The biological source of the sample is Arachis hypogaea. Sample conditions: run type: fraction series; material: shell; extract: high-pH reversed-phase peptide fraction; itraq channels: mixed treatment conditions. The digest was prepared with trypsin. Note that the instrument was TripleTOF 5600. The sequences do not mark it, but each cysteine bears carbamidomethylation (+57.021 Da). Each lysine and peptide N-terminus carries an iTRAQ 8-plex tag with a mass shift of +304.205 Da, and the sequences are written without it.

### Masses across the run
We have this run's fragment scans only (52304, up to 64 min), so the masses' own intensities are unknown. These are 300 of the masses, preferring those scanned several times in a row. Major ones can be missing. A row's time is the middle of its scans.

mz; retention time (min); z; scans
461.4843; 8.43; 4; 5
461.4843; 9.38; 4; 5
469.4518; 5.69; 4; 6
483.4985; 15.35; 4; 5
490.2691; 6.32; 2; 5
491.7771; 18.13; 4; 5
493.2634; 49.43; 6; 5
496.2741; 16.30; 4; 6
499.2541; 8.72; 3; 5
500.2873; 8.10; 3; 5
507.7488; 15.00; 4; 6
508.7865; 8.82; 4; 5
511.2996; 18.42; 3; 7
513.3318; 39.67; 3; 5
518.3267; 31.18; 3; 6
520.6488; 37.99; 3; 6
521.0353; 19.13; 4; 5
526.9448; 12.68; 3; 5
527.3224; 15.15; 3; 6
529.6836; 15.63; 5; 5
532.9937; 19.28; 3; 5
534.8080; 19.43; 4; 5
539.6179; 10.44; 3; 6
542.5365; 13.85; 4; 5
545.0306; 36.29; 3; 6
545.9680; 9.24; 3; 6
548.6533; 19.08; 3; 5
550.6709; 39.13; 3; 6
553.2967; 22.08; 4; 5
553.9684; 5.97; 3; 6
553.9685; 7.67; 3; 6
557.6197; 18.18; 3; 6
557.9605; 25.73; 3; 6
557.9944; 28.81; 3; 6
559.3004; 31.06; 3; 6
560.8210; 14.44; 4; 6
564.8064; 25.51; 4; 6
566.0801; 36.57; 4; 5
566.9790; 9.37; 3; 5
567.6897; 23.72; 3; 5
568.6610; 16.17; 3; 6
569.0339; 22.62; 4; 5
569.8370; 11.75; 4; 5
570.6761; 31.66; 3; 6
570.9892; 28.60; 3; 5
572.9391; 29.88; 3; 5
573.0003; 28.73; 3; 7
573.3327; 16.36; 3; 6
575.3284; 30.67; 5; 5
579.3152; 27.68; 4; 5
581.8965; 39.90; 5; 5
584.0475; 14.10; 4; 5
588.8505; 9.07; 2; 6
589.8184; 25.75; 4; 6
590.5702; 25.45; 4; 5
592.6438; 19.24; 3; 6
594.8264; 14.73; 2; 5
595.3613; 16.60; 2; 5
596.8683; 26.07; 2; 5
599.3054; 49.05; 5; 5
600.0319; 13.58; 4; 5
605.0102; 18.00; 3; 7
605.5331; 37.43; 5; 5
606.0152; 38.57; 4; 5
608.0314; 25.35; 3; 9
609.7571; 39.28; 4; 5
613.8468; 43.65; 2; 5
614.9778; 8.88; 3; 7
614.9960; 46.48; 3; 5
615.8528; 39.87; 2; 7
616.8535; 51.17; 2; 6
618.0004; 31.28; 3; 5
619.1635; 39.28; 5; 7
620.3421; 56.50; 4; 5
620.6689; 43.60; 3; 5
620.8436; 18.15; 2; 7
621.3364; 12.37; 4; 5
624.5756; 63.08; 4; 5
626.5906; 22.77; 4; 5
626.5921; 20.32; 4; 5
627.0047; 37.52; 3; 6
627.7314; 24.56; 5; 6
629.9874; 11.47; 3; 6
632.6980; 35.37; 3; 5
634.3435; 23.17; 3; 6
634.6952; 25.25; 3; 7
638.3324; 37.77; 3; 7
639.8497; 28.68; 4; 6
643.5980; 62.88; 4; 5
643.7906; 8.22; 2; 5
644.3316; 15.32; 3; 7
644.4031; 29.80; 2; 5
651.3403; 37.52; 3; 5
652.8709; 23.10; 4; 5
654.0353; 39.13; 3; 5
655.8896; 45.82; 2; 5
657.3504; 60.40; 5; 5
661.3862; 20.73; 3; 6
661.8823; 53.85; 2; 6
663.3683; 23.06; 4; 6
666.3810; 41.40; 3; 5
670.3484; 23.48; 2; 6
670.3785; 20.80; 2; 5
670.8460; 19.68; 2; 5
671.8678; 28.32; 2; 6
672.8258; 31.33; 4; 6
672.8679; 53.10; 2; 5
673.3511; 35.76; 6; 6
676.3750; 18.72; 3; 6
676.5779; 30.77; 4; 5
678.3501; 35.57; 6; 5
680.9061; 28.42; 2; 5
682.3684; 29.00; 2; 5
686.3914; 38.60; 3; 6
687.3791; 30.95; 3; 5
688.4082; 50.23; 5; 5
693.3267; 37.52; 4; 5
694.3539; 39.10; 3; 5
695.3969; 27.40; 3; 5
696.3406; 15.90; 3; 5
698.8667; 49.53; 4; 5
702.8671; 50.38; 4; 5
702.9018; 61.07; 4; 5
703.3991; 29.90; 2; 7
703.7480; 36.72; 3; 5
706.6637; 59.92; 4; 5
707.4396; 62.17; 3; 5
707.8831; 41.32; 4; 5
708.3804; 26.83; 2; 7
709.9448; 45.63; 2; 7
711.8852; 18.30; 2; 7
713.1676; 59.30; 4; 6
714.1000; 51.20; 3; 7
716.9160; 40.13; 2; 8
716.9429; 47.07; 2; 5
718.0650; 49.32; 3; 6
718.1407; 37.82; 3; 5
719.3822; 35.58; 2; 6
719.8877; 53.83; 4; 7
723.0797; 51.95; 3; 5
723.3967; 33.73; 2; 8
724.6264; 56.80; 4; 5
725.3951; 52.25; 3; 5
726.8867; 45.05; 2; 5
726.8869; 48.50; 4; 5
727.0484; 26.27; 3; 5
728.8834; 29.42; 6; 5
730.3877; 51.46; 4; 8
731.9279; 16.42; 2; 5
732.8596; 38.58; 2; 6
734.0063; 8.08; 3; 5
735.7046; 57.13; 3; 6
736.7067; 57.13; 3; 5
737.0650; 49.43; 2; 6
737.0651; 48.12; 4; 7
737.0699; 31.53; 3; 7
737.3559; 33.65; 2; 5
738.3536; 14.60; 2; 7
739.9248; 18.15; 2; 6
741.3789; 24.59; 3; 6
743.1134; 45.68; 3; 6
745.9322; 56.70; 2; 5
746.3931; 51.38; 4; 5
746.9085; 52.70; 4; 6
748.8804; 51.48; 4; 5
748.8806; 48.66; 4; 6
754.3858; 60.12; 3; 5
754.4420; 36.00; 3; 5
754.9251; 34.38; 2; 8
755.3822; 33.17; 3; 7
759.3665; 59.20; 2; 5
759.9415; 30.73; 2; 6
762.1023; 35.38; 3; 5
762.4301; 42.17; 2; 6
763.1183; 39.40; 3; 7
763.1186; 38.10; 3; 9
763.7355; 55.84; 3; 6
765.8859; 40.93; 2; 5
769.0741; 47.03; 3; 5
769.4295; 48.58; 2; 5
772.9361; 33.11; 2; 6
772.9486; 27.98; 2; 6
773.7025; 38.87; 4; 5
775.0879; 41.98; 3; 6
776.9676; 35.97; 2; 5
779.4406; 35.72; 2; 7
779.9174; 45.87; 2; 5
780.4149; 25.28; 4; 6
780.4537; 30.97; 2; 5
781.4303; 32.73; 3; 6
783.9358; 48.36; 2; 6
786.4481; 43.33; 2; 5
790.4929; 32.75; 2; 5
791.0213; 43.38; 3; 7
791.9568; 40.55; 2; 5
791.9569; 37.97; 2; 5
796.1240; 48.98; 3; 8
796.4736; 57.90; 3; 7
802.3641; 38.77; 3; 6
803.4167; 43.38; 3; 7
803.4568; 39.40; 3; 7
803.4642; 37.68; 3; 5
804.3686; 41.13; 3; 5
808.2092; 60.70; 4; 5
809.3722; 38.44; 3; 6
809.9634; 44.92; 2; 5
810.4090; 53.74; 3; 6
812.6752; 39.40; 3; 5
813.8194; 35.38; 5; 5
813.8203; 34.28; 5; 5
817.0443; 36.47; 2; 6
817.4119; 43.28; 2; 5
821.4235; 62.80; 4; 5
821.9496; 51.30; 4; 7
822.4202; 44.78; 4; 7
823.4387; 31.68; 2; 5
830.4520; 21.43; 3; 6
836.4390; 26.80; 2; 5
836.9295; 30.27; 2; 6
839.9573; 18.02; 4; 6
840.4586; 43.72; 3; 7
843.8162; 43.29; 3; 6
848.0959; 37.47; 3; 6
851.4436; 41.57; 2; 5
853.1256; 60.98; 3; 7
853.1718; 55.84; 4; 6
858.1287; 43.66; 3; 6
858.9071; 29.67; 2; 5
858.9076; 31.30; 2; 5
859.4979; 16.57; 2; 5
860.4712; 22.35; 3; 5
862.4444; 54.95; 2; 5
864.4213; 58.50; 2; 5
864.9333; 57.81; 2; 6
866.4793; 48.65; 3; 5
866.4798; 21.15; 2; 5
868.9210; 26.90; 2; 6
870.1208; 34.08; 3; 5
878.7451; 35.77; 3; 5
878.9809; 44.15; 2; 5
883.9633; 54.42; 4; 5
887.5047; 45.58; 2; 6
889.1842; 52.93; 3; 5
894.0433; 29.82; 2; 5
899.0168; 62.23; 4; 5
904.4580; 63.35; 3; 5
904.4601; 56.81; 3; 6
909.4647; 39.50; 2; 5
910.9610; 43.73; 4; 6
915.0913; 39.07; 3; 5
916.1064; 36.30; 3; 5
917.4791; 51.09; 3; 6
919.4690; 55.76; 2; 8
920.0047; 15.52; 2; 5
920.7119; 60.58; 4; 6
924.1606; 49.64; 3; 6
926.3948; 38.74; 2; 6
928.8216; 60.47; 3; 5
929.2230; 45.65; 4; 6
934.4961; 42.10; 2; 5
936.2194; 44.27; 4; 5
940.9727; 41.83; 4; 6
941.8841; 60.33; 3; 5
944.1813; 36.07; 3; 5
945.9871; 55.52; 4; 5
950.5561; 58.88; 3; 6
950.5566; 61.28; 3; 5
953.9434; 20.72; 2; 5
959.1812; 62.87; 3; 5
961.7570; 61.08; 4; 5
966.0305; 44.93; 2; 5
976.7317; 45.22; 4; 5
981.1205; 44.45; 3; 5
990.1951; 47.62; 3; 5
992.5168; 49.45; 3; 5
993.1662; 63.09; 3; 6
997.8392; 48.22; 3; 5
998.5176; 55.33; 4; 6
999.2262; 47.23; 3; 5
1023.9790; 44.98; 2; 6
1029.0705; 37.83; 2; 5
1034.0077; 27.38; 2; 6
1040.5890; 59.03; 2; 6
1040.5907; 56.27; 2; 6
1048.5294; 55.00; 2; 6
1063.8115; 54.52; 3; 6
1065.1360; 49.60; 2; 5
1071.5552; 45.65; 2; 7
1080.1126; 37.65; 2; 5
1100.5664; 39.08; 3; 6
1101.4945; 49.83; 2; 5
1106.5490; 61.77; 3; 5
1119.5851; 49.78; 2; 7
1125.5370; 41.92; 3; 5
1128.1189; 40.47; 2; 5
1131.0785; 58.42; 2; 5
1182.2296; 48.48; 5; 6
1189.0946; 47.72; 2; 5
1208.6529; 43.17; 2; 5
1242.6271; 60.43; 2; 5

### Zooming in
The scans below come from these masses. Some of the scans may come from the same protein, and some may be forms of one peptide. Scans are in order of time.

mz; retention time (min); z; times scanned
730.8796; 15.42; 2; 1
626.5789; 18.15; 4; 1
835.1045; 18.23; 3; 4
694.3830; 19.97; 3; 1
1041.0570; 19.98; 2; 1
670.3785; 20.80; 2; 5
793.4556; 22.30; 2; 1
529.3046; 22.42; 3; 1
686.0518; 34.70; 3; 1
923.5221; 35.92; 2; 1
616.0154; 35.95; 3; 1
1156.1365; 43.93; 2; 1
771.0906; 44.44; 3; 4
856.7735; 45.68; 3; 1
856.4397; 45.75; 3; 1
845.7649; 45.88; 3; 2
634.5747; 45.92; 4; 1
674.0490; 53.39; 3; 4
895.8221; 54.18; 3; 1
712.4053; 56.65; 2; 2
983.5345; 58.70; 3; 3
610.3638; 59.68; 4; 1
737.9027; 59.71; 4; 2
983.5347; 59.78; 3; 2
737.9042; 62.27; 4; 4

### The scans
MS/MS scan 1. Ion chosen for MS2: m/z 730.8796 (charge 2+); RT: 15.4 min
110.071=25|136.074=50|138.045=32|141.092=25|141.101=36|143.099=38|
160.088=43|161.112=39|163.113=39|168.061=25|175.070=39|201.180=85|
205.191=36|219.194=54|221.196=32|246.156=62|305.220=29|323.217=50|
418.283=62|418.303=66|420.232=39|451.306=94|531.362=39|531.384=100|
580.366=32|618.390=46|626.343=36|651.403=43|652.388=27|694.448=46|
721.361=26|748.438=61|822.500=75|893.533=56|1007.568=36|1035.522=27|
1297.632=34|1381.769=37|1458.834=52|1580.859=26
Putative peptide: LIYQANSSSSS (confidence 0.70)
Explained peaks: b2 531.384, b4 822.500, b1 418.303, b5 893.533, Y immonium 136.074, b3 694.448, y2-H2O 175.070, b6 1007.568

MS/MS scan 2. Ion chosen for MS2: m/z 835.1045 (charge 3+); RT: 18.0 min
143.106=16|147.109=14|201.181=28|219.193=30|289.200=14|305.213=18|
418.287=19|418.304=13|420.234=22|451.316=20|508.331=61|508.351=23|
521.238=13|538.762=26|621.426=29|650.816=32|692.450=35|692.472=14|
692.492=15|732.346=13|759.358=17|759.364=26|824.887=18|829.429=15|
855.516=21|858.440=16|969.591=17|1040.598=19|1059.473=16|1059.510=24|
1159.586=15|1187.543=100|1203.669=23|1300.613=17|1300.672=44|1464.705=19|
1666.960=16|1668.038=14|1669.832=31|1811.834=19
Putative peptide: DHSDVSNQLYANYAIGK (confidence 0.99)
Explained peaks: b8 1187.543, y2 508.331, b9^2 650.816, y3 621.426, b11-NH3^2 759.364, b7 1059.510, y8 1203.669, b1 420.234, y5 855.516, y1 451.316, y7 1040.598, b13 1811.834, b12^2 824.887, whole tag 305.213, b9 1300.613, b4 759.358, b5 858.440, p-NH3^3 829.429, y4 692.472, b10^2 732.346, b7-H2O^2 521.238

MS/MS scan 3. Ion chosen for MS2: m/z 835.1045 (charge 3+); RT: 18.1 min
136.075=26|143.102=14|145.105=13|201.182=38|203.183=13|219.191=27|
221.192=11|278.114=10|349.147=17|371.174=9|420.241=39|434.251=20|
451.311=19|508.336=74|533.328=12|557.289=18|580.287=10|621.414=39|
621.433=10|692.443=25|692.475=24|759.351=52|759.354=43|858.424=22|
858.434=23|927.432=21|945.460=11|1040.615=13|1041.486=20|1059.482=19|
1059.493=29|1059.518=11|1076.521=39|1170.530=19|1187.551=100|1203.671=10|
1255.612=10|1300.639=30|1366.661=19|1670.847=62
The same precursor as scan 2 and at about the same time. Shared peaks include that scan's b7, b8, b9, y1, y2, y3, y7 and y8.
Putative peptide: DHSDVSNQLYANYAIGK (confidence 0.99)
Explained peaks: b8 1187.551, y2 508.336, b4 759.354, b1 420.241, b9 1300.639, b7 1059.493, Y immonium 136.075, b5 858.424, b6-H2O 927.432, b7-H2O 1041.486, y1 451.311, b8-NH3 1170.530, b2 557.289, internal YAN 349.147, y7 1040.615, b6 945.460, y8 1203.671, internal NY 278.114, y3 621.433, b4-H2O^2 371.174

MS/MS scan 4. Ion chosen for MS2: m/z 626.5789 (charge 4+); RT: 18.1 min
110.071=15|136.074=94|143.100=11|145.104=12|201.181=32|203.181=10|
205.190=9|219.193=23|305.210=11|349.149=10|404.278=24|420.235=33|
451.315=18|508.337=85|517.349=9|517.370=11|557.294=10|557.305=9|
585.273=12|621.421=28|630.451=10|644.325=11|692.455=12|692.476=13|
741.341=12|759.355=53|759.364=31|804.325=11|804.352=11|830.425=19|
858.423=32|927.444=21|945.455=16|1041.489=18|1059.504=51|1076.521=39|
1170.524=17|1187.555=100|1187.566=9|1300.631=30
The same neutral mass as scan 2, in a different charge state and at about the same time. Recurring here: that scan's b4, b5, b7, b8, b9, y1, y2 and y3.
Putative peptide: DHSDVSNQLYANYAIGK (confidence 0.99)
Explained peaks: b8 1187.555, Y immonium 136.074, y2 508.337, b4 759.355, b7 1059.504, b1 420.235, b5 858.423, b11-NH3^2 759.364, b9 1300.631, y3 621.421, b6-H2O 927.444, a5 830.425, b7-H2O 1041.489, y1 451.315, b8-NH3 1170.524, b6 945.455, H immonium 110.071, b8-H2O^2 585.273, b4-H2O 741.341, y4 692.455, whole tag 305.210, b3 644.325, internal YAN 349.149, b2 557.294

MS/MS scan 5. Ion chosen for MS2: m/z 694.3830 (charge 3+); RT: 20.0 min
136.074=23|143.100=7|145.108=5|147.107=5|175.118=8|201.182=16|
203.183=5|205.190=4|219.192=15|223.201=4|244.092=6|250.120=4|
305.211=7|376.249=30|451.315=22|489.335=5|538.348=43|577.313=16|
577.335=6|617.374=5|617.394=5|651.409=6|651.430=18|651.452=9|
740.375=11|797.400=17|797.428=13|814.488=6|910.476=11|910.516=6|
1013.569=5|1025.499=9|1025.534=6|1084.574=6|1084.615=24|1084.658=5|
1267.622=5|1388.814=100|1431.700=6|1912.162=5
Putative peptide: ASNYGLDQNYLSK (confidence 0.90)
Explained peaks: y2 538.348, b1 376.249, Y immonium 136.074, y1 451.315, y3 651.430, b5 797.400, y7-H2O^2 577.313, b6 910.476, b4 740.375, whole tag 305.211, b7 1025.534, y5-H2O 910.516, y4 814.488, internal DQ 244.092, b3 577.335, b9 1267.622

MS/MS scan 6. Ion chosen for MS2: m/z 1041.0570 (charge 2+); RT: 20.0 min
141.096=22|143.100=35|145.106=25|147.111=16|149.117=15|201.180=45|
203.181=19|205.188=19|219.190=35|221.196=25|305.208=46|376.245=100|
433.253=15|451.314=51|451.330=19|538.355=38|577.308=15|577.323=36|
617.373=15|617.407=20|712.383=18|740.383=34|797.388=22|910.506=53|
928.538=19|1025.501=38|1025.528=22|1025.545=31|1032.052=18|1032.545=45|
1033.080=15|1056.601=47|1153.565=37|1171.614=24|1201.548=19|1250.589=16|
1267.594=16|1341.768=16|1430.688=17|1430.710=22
The same neutral mass as scan 5, in a different charge state and at about the same time. Shared peaks include that scan's b1, b3, b4, b7, y1 and y2.
Putative peptide: ASNYGLDQNYLSK (confidence 0.99)
Explained peaks: b1 376.245, b6 910.506, y1 451.314, y6 1056.601, p-NH3^2 1032.545, y2 538.355, b8 1153.565, b3 577.323, b4 740.383, y7 1171.614, b7 1025.528, y5 928.538, p-H2O^2 1032.052, b10 1430.688, b9-NH3 1250.589, y7-H2O^2 577.308

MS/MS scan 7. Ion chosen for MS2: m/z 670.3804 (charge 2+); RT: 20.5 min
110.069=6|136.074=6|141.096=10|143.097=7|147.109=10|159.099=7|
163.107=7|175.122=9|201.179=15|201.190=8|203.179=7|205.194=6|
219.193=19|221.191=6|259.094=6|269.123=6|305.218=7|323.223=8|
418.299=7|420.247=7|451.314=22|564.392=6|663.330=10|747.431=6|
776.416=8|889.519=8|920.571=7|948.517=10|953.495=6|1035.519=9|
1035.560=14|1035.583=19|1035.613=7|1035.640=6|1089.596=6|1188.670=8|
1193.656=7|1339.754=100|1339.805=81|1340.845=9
Putative peptide: STEISMVIR (confidence 0.90)
Explained peaks: p 1339.754, y8 948.517, y1 175.122, b6 953.495

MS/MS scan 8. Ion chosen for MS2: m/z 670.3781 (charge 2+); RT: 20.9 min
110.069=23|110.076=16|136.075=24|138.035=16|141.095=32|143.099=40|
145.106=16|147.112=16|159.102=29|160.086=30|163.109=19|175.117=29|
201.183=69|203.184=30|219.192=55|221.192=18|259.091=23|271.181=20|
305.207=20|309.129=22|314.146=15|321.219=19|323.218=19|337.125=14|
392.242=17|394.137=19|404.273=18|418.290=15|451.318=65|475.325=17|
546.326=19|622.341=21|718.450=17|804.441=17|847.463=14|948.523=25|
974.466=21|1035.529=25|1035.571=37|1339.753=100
Putative peptide: STEISMVIR (confidence 0.90)
Explained peaks: p 1339.753, y1 175.117, y8 948.523, b1 392.242, b5-H2O 804.441, y7 847.463

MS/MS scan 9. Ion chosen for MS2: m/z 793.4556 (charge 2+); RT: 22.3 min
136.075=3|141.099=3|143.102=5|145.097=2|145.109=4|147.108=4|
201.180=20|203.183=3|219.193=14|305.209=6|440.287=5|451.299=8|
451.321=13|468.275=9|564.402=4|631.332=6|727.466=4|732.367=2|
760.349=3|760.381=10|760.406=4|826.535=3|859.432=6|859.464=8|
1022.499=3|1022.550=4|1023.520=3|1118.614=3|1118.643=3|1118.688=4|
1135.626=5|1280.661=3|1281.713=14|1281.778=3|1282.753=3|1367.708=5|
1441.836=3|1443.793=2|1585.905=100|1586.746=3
Putative peptide: YYEVYIK (confidence 0.99)
Explained peaks: p 1585.905, y1 451.321, b3 760.381, b1 468.275, b2 631.332, a1 440.287, y2 564.402, y3 727.466, y4 826.535, b5 1022.499, y6 1118.643, Y immonium 136.075

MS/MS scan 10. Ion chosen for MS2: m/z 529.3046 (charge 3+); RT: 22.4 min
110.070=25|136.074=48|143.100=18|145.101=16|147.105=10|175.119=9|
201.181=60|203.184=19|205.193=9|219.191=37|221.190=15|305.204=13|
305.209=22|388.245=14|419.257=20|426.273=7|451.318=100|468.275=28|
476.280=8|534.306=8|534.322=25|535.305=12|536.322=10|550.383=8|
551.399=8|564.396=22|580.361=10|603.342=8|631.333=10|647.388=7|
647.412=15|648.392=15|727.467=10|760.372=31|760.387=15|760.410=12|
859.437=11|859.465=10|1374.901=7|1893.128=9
The same neutral mass as scan 9, in a different charge state and at about the same time. The peaks in common include that scan's b1, b2, b3, y1, y2 and y3.
Putative peptide: YYEVYIK (confidence 0.99)
Explained peaks: y1 451.318, Y immonium 136.074, b1 468.275, y2 564.396, b3 760.387, b4 859.437, b2 631.333, y3 727.467, a2 603.342

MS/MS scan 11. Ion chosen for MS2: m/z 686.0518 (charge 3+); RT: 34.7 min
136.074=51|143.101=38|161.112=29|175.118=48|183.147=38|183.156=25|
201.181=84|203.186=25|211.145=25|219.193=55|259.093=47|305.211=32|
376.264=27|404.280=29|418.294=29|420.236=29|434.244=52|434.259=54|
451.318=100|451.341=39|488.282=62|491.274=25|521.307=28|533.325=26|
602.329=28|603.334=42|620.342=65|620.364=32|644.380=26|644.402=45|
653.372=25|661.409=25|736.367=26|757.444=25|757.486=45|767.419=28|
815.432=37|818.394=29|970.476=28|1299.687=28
Putative peptide: EPLIPIISAQ[Deamidated]SNAIER (confidence 0.40) / EPLIPIISAQSN[Deamidated]AIER (confidence 0.30)
Localization is not certain.
Explained peaks for the leading candidate: y4 488.282, b1 434.259, y1 175.118, b3 644.402, b4 757.486, whole tag 305.211, y7 818.394, y12 1299.687, y5 602.329

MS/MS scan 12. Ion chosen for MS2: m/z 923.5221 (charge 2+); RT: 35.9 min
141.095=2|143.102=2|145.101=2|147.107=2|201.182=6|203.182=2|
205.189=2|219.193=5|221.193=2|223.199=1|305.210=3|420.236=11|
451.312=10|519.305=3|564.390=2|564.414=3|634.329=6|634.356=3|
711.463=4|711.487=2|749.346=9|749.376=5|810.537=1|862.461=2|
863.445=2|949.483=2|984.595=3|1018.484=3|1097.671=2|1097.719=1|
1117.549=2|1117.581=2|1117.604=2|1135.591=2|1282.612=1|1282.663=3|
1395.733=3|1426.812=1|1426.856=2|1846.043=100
Putative peptide: DVDDLSSVFLK (confidence 0.99)
Explained peaks: p 1846.043, b1 420.236, y1 451.312, b3 634.329, b4 749.376, y3 711.463, b2 519.305, b7-H2O 1018.484, b9 1282.663, y6 984.595, whole tag 305.210, b10 1395.733, b8 1135.591, b5 862.461, b6 949.483, y7 1097.671, b8-H2O 1117.581, y4 810.537, y10 1426.812

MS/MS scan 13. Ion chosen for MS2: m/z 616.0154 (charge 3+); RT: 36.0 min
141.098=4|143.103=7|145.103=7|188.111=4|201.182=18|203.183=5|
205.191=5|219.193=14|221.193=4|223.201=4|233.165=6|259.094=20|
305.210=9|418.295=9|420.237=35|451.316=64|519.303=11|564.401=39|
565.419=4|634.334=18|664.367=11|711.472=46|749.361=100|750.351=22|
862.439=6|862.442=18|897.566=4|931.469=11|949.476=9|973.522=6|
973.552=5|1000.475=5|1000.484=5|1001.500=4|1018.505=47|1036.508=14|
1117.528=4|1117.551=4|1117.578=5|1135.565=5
Same neutral mass as scan 12, in a different charge state and at about the same time. Shared peaks include that scan's b1, b2, b3, b4, b5, b6, y1 and y3.
Putative peptide: DVDDLSSVFLK (confidence 0.99)
Explained peaks: b4 749.361, y1 451.316, b7-H2O 1018.505, y3 711.472, y2 564.401, b1 420.237, b3 634.334, b5 862.442, b7 1036.508, b6-H2O 931.469, b2 519.303, y9^2 664.367, whole tag 305.210, b6 949.476, b8-H2O 1117.578, b8 1135.565, y5 897.566

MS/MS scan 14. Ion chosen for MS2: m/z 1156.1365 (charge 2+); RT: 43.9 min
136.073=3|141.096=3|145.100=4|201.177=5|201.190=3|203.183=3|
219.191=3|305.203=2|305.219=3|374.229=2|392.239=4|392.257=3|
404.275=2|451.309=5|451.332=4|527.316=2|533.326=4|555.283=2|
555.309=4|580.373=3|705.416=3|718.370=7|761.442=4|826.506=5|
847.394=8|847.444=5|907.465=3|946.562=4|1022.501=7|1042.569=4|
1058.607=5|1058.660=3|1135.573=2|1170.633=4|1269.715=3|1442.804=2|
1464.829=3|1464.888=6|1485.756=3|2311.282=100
Putative peptide: SYYEPILVTDFVEK (confidence 0.99)
Explained peaks: b3 718.370, y10 1464.888, y4 826.506, b2 555.309, b7 1170.633, y6 1042.569, b1 392.239, b8 1269.715, b10 1485.756, Y immonium 136.073, a2 527.316

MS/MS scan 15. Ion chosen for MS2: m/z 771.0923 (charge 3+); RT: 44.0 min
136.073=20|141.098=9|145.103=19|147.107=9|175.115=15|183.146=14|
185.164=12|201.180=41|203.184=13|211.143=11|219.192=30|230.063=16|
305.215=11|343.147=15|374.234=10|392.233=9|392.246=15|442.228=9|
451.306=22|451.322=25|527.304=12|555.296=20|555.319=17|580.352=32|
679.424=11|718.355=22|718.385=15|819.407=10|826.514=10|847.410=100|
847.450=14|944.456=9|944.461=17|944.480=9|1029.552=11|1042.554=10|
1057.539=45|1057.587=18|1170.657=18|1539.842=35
Same neutral mass as scan 14, at another charge and at about the same time. The peaks in common include that scan's b1, b2, b3, b7 and y6.
Putative peptide: SYYEPILVTDFVEK (confidence 0.99)
Explained peaks: b4 847.410, b6 1057.539, y2 580.352, y1 451.322, b7 1170.657, b2 555.319, b5 944.461, b1 392.246, b3 718.385, a2 527.304, internal PI 211.143, a6 1029.552, y3 679.424, y6 1042.554

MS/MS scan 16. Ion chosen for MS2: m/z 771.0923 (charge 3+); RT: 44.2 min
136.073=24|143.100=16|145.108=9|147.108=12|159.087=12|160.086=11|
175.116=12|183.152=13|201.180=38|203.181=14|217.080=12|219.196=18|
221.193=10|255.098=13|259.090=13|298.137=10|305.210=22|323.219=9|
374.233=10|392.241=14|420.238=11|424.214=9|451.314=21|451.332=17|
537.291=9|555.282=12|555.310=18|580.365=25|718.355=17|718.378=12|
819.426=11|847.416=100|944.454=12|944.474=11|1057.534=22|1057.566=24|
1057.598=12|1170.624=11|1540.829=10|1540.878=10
The same precursor as scan 15 and at about the same time. Recurring here: that scan's b1, b2, b3, b4, b5, y1 and y2.
Putative peptide: SYYEPILVTDFVEK (confidence 0.99)
Explained peaks: b4 847.416, y2 580.365, b6 1057.566, Y immonium 136.073, y1 451.314, b2 555.310, b1 392.241, b3 718.378, b7 1170.624, b5 944.474, a4 819.426, b2-H2O 537.291

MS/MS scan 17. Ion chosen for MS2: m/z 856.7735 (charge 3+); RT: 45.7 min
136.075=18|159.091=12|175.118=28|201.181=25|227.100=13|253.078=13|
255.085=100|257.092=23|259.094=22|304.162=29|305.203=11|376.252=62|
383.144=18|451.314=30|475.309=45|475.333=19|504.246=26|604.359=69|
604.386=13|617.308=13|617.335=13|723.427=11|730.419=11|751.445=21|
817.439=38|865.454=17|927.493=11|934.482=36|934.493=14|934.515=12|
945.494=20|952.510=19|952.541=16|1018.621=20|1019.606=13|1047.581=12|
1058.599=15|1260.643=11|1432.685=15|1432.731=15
Putative peptide: AVEFNSLAN[Deamidated]GSDLQSLLAEER (confidence 0.85)
Explained peaks: b3 604.359, b1 376.252, b2 475.309, y7 817.439, y2 304.162, y1 175.118, y4 504.246, internal EE 259.094, y8 945.494, b6 952.510, y13 1432.685, y9 1058.599, b6-H2O 934.493, y5 617.335, b7-H2O 1047.581, y8-H2O 927.493, y6 730.419, y11 1260.643

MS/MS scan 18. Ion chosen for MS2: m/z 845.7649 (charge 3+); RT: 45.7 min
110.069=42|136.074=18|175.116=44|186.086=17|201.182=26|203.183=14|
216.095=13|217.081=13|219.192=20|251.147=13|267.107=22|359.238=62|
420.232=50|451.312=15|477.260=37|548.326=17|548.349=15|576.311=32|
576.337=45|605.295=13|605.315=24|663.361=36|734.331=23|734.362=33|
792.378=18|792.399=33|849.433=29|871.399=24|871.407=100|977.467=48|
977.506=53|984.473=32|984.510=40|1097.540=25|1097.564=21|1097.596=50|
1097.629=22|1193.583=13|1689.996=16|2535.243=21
Putative peptide: DGVSEGQFSQVLLHEMDAIR (confidence 0.99)
Explained peaks: y7 871.407, y3 359.238, b1 420.232, b7 977.467, b3 576.337, y1 175.116, H immonium 110.069, y8 984.510, b2 477.260, b4 663.361, y6 734.362, b5 792.399, b6 849.433, y5 605.315, internal HE 267.107, y9 1097.564, internal GQ 186.086, a3 548.326, internal LH 251.147, internal SQ 216.095, b9-H2O 1193.583, internal SE 217.081

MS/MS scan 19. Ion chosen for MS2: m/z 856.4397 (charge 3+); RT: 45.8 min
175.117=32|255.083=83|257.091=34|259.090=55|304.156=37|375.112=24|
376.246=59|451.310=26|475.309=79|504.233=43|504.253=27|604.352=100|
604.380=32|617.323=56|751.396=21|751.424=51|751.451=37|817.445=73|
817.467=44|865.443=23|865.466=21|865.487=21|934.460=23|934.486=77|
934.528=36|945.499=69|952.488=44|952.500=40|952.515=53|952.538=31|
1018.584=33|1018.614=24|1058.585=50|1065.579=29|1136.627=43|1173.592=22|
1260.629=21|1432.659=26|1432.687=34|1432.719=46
Against scan 17, the neutral mass is about 1.00 Da lighter. Recurring here: that scan's b6, y1, y2, y5, y7, y8, y9 and y11.
Putative peptide: AVEFNSLANGSDLQSLLAEER (confidence 0.99)
Explained peaks: b3 604.352, b2 475.309, b6-H2O 934.486, y7 817.445, y8 945.499, b1 376.246, y5 617.323, internal EE 259.090, b4 751.424, y9 1058.585, b8 1136.627, y4 504.233, b6 952.500, y2 304.156, y1 175.117, b7 1065.579, y10 1173.592, b5 865.466, y11 1260.629

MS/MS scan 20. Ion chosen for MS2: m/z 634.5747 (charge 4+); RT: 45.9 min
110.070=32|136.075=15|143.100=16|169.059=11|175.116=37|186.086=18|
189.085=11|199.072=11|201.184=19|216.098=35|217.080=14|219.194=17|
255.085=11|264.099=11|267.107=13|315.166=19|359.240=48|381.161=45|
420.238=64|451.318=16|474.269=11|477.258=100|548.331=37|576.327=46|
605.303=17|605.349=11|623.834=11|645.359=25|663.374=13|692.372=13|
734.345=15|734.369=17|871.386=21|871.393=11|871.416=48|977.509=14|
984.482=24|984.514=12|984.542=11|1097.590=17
The same neutral mass as scan 18, in a different charge state and at about the same time. Shared peaks include scan 18's b2, b3, b4, y1, y3, y5, y6 and y7.
Putative peptide: DGVSEGQFSQVLLHEMDAIR (confidence 0.99)
Explained peaks: b2 477.258, b1 420.238, y3 359.240, y7 871.416, b3 576.327, a3 548.331, y1 175.116, internal SQ 216.098, H immonium 110.070, b4-H2O 645.359, y8 984.482, internal SQV 315.166, internal GQ 186.086, y9 1097.590, y5 605.303, y6 734.345, internal SE 217.080, internal HE 267.107, b4 663.374, internal SE-CO 189.085, y4 474.269, internal SE-H2O 199.072

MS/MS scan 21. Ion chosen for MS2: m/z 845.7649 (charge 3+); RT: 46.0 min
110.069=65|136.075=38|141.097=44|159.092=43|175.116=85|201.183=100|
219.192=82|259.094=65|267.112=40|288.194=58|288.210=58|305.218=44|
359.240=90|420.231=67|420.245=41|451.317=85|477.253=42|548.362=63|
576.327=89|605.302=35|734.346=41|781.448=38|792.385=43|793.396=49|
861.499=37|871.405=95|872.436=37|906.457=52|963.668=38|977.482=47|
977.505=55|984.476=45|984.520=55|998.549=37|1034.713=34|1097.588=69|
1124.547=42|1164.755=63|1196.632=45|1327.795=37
Same precursor as scan 18 and at about the same time. Recurring here: that scan's b5, b7, y1, y3, y5, y6, y7 and y9.
Putative peptide: DGVSEGQFSQVLLHEMDAIR (confidence 0.99)
Explained peaks: y7 871.405, y3 359.240, b3 576.327, y1 175.116, y9 1097.588, H immonium 110.069, b7 977.482, y8 984.476, y10 1196.632, b5 792.385, b8 1124.547, b2 477.253, b1 420.245, y6 734.346, y15^2 872.436, y5 605.302

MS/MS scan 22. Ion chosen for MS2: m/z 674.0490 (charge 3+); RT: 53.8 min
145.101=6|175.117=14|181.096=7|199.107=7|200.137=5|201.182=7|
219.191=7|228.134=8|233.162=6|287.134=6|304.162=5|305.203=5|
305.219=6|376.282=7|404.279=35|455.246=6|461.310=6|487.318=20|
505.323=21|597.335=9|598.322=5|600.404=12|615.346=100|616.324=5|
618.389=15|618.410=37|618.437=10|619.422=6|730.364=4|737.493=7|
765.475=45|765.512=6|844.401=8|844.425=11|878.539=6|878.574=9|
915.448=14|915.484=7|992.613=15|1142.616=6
Putative peptide: VTLFLNLANDPTIER (confidence 0.99)
Explained peaks: y5 615.346, b4 765.475, b3 618.410, b1 404.279, b2 505.323, b2-H2O 487.318, b6 992.613, y1 175.117, y8 915.448, b3-H2O 600.404, y7 844.425, b5 878.574, y5-H2O 597.335, internal LN 228.134, internal PT-H2O 181.096, internal PT 199.107, a1 376.282, y2-NH3 287.134, y2 304.162, internal LN-CO 200.137, y5-NH3 598.322, y6 730.364

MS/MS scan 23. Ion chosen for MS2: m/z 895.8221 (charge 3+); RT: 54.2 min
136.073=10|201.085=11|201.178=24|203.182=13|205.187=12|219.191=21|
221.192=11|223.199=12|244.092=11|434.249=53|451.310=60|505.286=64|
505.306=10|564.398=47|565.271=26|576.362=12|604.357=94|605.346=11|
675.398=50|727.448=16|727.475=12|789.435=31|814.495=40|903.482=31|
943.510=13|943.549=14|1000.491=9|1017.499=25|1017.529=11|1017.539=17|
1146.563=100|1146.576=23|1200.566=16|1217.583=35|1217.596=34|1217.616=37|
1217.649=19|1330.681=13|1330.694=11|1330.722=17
Putative peptide: EAVANNNEAIVAELESYLK (confidence 0.99)
Explained peaks: b8 1146.563, b3 604.357, b2 505.286, y1 451.310, b1 434.249, b4 675.398, y2 564.398, y4 814.495, b9 1217.616, b5 789.435, b6 903.482, b9-NH3 1200.566, y5 943.549, a3 576.362, y3 727.475, internal EA 201.085, internal NE 244.092, b10 1330.694, b7 1017.529, Y immonium 136.073, b7-NH3 1000.491

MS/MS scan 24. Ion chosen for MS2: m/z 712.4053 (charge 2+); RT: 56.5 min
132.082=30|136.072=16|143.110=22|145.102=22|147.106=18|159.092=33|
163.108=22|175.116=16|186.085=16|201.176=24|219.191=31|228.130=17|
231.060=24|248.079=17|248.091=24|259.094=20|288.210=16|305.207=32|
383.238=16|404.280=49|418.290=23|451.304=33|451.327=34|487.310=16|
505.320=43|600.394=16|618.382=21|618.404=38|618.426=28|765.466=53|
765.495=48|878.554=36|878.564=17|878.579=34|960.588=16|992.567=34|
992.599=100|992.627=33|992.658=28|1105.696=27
Against scan 22, the neutral mass is about 596.33 Da lighter. Shared peaks include that scan's b1, b2, b3, b5 and b6. Shifted by that mass: that scan's y7 to 248.091 (y2 here).
Putative peptide: VTLFLNLAND (confidence 0.99)
Explained peaks: b6 992.599, b1 404.280, b4 765.495, b2 505.320, b3 618.404, b7 1105.696, y2-NH3 231.060, y2 248.091, b5 878.564, b3-H2O 600.394, b2-H2O 487.310

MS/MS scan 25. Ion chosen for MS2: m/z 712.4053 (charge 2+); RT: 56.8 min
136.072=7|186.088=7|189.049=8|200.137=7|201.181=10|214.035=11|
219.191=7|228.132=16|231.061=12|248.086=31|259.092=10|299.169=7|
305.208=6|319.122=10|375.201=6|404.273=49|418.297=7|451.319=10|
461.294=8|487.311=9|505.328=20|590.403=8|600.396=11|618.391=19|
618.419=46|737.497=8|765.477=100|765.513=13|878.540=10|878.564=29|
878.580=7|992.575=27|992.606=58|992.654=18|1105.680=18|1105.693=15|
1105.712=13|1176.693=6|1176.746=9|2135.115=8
Same precursor as scan 24 and at about the same time. Shared peaks include scan 24's b1, b2, b3, b5, b6, b7 and y2.
Putative peptide: VTLFLNLAND (confidence 0.99)
Explained peaks: b4 765.477, b6 992.606, b1 404.273, b3 618.419, y2 248.086, b5 878.564, b2 505.328, internal LN 228.132, b7 1105.693, y2-NH3 231.061, b3-H2O 600.396, y3 319.122, b8 1176.746, b2-H2O 487.311, internal AN 186.088, internal LN-CO 200.137, internal NLA 299.169, internal FLN 375.201

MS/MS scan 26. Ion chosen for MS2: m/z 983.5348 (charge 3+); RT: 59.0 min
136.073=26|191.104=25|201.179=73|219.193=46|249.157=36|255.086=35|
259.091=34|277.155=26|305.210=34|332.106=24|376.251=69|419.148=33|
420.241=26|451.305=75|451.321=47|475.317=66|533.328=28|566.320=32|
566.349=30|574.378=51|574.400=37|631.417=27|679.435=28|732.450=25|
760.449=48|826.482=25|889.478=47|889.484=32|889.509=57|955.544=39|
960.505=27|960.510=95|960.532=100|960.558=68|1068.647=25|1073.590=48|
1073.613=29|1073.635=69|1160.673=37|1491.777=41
Putative peptide: AVVGEEALSSEDLLYLEFLDK (confidence 0.99)
Explained peaks: b7 960.532, b1 376.251, b2 475.317, b3 574.378, b5 760.449, y1 451.321, b12 1491.777, y5 955.544, b6 889.484, y2 566.349, b8 1073.613, y3 679.435, b4 631.417, Y immonium 136.073, y4 826.482

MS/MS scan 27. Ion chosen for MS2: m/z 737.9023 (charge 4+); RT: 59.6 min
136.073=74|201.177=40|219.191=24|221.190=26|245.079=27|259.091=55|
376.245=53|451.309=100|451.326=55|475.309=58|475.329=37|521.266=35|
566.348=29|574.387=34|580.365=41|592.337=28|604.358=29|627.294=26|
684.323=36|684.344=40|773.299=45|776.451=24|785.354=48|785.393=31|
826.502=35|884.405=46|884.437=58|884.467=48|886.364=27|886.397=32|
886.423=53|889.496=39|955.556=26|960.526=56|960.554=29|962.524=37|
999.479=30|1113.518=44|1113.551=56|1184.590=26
Same neutral mass as scan 26, in a different charge state. Recurring here: scan 26's b1, b3, b6, b7, y1, y2 and y5.
Putative peptide: AVVGEEALSSEDLLYLEFLDK (confidence 0.90)
Explained peaks: Y immonium 136.073, b7 960.526, y1 451.326, b1 376.245, b6 889.496, y4 826.502, b3 574.387, y2 566.348, y5 955.556

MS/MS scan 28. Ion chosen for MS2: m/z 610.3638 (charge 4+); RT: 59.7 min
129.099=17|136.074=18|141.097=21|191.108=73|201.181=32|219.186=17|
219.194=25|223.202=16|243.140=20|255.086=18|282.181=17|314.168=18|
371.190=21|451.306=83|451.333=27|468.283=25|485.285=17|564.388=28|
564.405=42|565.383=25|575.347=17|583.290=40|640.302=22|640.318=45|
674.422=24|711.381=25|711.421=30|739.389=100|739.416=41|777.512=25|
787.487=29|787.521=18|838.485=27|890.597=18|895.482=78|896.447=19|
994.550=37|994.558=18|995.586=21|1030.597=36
Putative peptide: YDGVVGVLGAIEAINVLK (confidence 0.90)
Explained peaks: b4 739.389, b6 895.482, b3 640.318, y2 564.405, b7 994.550, b1 468.283, y4 777.512, internal DGVV 371.190, Y immonium 136.074, internal AIE 314.168, y5 890.597

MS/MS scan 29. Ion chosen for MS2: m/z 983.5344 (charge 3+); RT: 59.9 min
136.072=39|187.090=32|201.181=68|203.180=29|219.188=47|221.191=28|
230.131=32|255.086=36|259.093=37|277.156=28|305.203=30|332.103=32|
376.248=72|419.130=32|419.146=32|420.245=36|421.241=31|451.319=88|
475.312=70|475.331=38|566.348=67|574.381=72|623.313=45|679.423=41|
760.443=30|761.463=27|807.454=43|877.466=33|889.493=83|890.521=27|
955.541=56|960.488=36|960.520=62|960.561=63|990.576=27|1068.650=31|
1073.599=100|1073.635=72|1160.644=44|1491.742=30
Same precursor as scan 26. Recurring here: scan 26's b5, b6, b7, b8, y1, y2, y3 and y5.
Putative peptide: AVVGEEALSSEDLLYLEFLDK (confidence 0.99)
Explained peaks: b8 1073.599, y1 451.319, b6 889.493, b1 376.248, b3 574.381, b2 475.312, y2 566.348, b7 960.520, y5 955.541, b9 1160.644, y3 679.423, Y immonium 136.072, internal EE 259.093, b5 760.443, b12 1491.742

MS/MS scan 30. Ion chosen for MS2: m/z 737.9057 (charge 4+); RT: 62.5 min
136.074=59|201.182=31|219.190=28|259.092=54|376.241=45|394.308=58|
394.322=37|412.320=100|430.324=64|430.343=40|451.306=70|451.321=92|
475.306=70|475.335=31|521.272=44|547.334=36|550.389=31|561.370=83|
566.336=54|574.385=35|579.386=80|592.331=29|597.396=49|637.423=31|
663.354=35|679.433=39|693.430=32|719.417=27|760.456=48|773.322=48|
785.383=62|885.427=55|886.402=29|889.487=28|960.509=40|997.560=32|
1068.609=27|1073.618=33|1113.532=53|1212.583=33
Same neutral mass as scan 26, at another charge, but 3 min later. Shared peaks include that scan's b3, b5, b6, b8, y1, y2 and y3.
Putative peptide: AVVGEEALSSEDLLYLEFLDK (confidence 0.90)
Explained peaks: y1 451.321, Y immonium 136.074, y2 566.336, b5 760.456, y3 679.433, b3 574.385, b8 1073.618, b6 889.487, y6 1068.609

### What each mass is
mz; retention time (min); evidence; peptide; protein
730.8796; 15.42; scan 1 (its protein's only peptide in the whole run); LIYQANSSSSS (uncertain); Glabrous enhancer-binding protein-like DBD domain-containing protein (A0A6B9VAF6), if the peptide is right (rests on one peptide)
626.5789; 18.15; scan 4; DHSDVSNQLYANYAIGK; PPC domain-containing protein (A0A444ZQT9)
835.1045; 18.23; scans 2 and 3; DHSDVSNQLYANYAIGK; PPC domain-containing protein (A0A444ZQT9)
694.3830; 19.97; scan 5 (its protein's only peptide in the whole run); ASNYGLDQNYLSK; HpcH/HpaI aldolase/citrate lyase domain-containing protein (A0A444ZBE2) (rests on one peptide)
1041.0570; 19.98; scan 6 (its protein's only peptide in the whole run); ASNYGLDQNYLSK; HpcH/HpaI aldolase/citrate lyase domain-containing protein (A0A444ZBE2) (rests on one peptide)
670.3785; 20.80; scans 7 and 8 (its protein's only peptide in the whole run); STEISMVIR; Uncharacterized protein (A0A444YL17) (rests on one peptide)
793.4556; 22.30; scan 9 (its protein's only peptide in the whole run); YYEVYIK; DNA replication licensing factor MCM7 (A0A445CMT0) (rests on one peptide)
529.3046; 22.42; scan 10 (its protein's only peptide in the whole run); YYEVYIK; DNA replication licensing factor MCM7 (A0A445CMT0) (rests on one peptide)
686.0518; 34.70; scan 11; EPLIPIISAQ[Deamidated]SNAIER (only a guess); Protein argonaute (A0A445AA76), if the peptide is right
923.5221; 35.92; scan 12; DVDDLSSVFLK; Ureidoglycolate hydrolase (A0A444XQR9)
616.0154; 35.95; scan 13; DVDDLSSVFLK; Ureidoglycolate hydrolase (A0A444XQR9)
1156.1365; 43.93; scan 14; SYYEPILVTDFVEK; a variant or close relative of Protein argonaute (A0A445AA76)
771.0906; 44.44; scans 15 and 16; SYYEPILVTDFVEK; a variant or close relative of Protein argonaute (A0A445AA76)
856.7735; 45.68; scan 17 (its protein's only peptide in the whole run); AVEFNSLAN[Deamidated]GSDLQSLLAEER; Pre-mRNA-splicing factor 18 (A0A445BAS7) (rests on one peptide)
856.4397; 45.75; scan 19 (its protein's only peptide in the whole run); AVEFNSLANGSDLQSLLAEER; Pre-mRNA-splicing factor 18 (A0A445BAS7) (rests on one peptide)
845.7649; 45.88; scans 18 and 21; DGVSEGQFSQVLLHEMDAIR; Protein argonaute (A0A445AA76)
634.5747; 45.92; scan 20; DGVSEGQFSQVLLHEMDAIR; Protein argonaute (A0A445AA76)
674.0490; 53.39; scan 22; VTLFLNLANDPTIER; PPC domain-containing protein (A0A444ZQT9)
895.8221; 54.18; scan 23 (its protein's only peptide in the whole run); EAVANNNEAIVAELESYLK; GrpE protein homolog (A0A444YQR0) (rests on one peptide)
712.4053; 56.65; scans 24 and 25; VTLFLNLAND; PPC domain-containing protein (A0A444ZQT9)
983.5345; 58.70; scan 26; AVVGEEALSSEDLLYLEFLDK; PPC domain-containing protein (A0A444ZQT9)
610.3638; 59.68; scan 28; YDGVVGVLGAIEAINVLK; Ureidoglycolate hydrolase (A0A444XQR9)
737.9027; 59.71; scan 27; AVVGEEALSSEDLLYLEFLDK; PPC domain-containing protein (A0A444ZQT9)
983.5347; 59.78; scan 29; AVVGEEALSSEDLLYLEFLDK; PPC domain-containing protein (A0A444ZQT9)
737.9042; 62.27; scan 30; AVVGEEALSSEDLLYLEFLDK; PPC domain-containing protein (A0A444ZQT9)

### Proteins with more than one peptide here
- Scans 2, 3, 4, 22, 24, 25, 26, 27, 29 and 30: 4 peptides of PPC domain-containing protein (Ahy_B04g073551, A0A444ZQT9). These scans cover residues 246-260, 423-439 and 446-466 of its 833 residues.
- Scans 12, 13 and 28: 2 peptides of Ureidoglycolate hydrolase (Ahy_B09g097930, A0A444XQR9). These scans cover residues 176-193 and 259-269 of its 502 residues.
- Scans 14, 15, 16, 18, 20 and 21: 2 peptides of Protein argonaute (Ahy_B03g068595, A0A445AA76) or of its close relatives. Scan 11 may belong here too.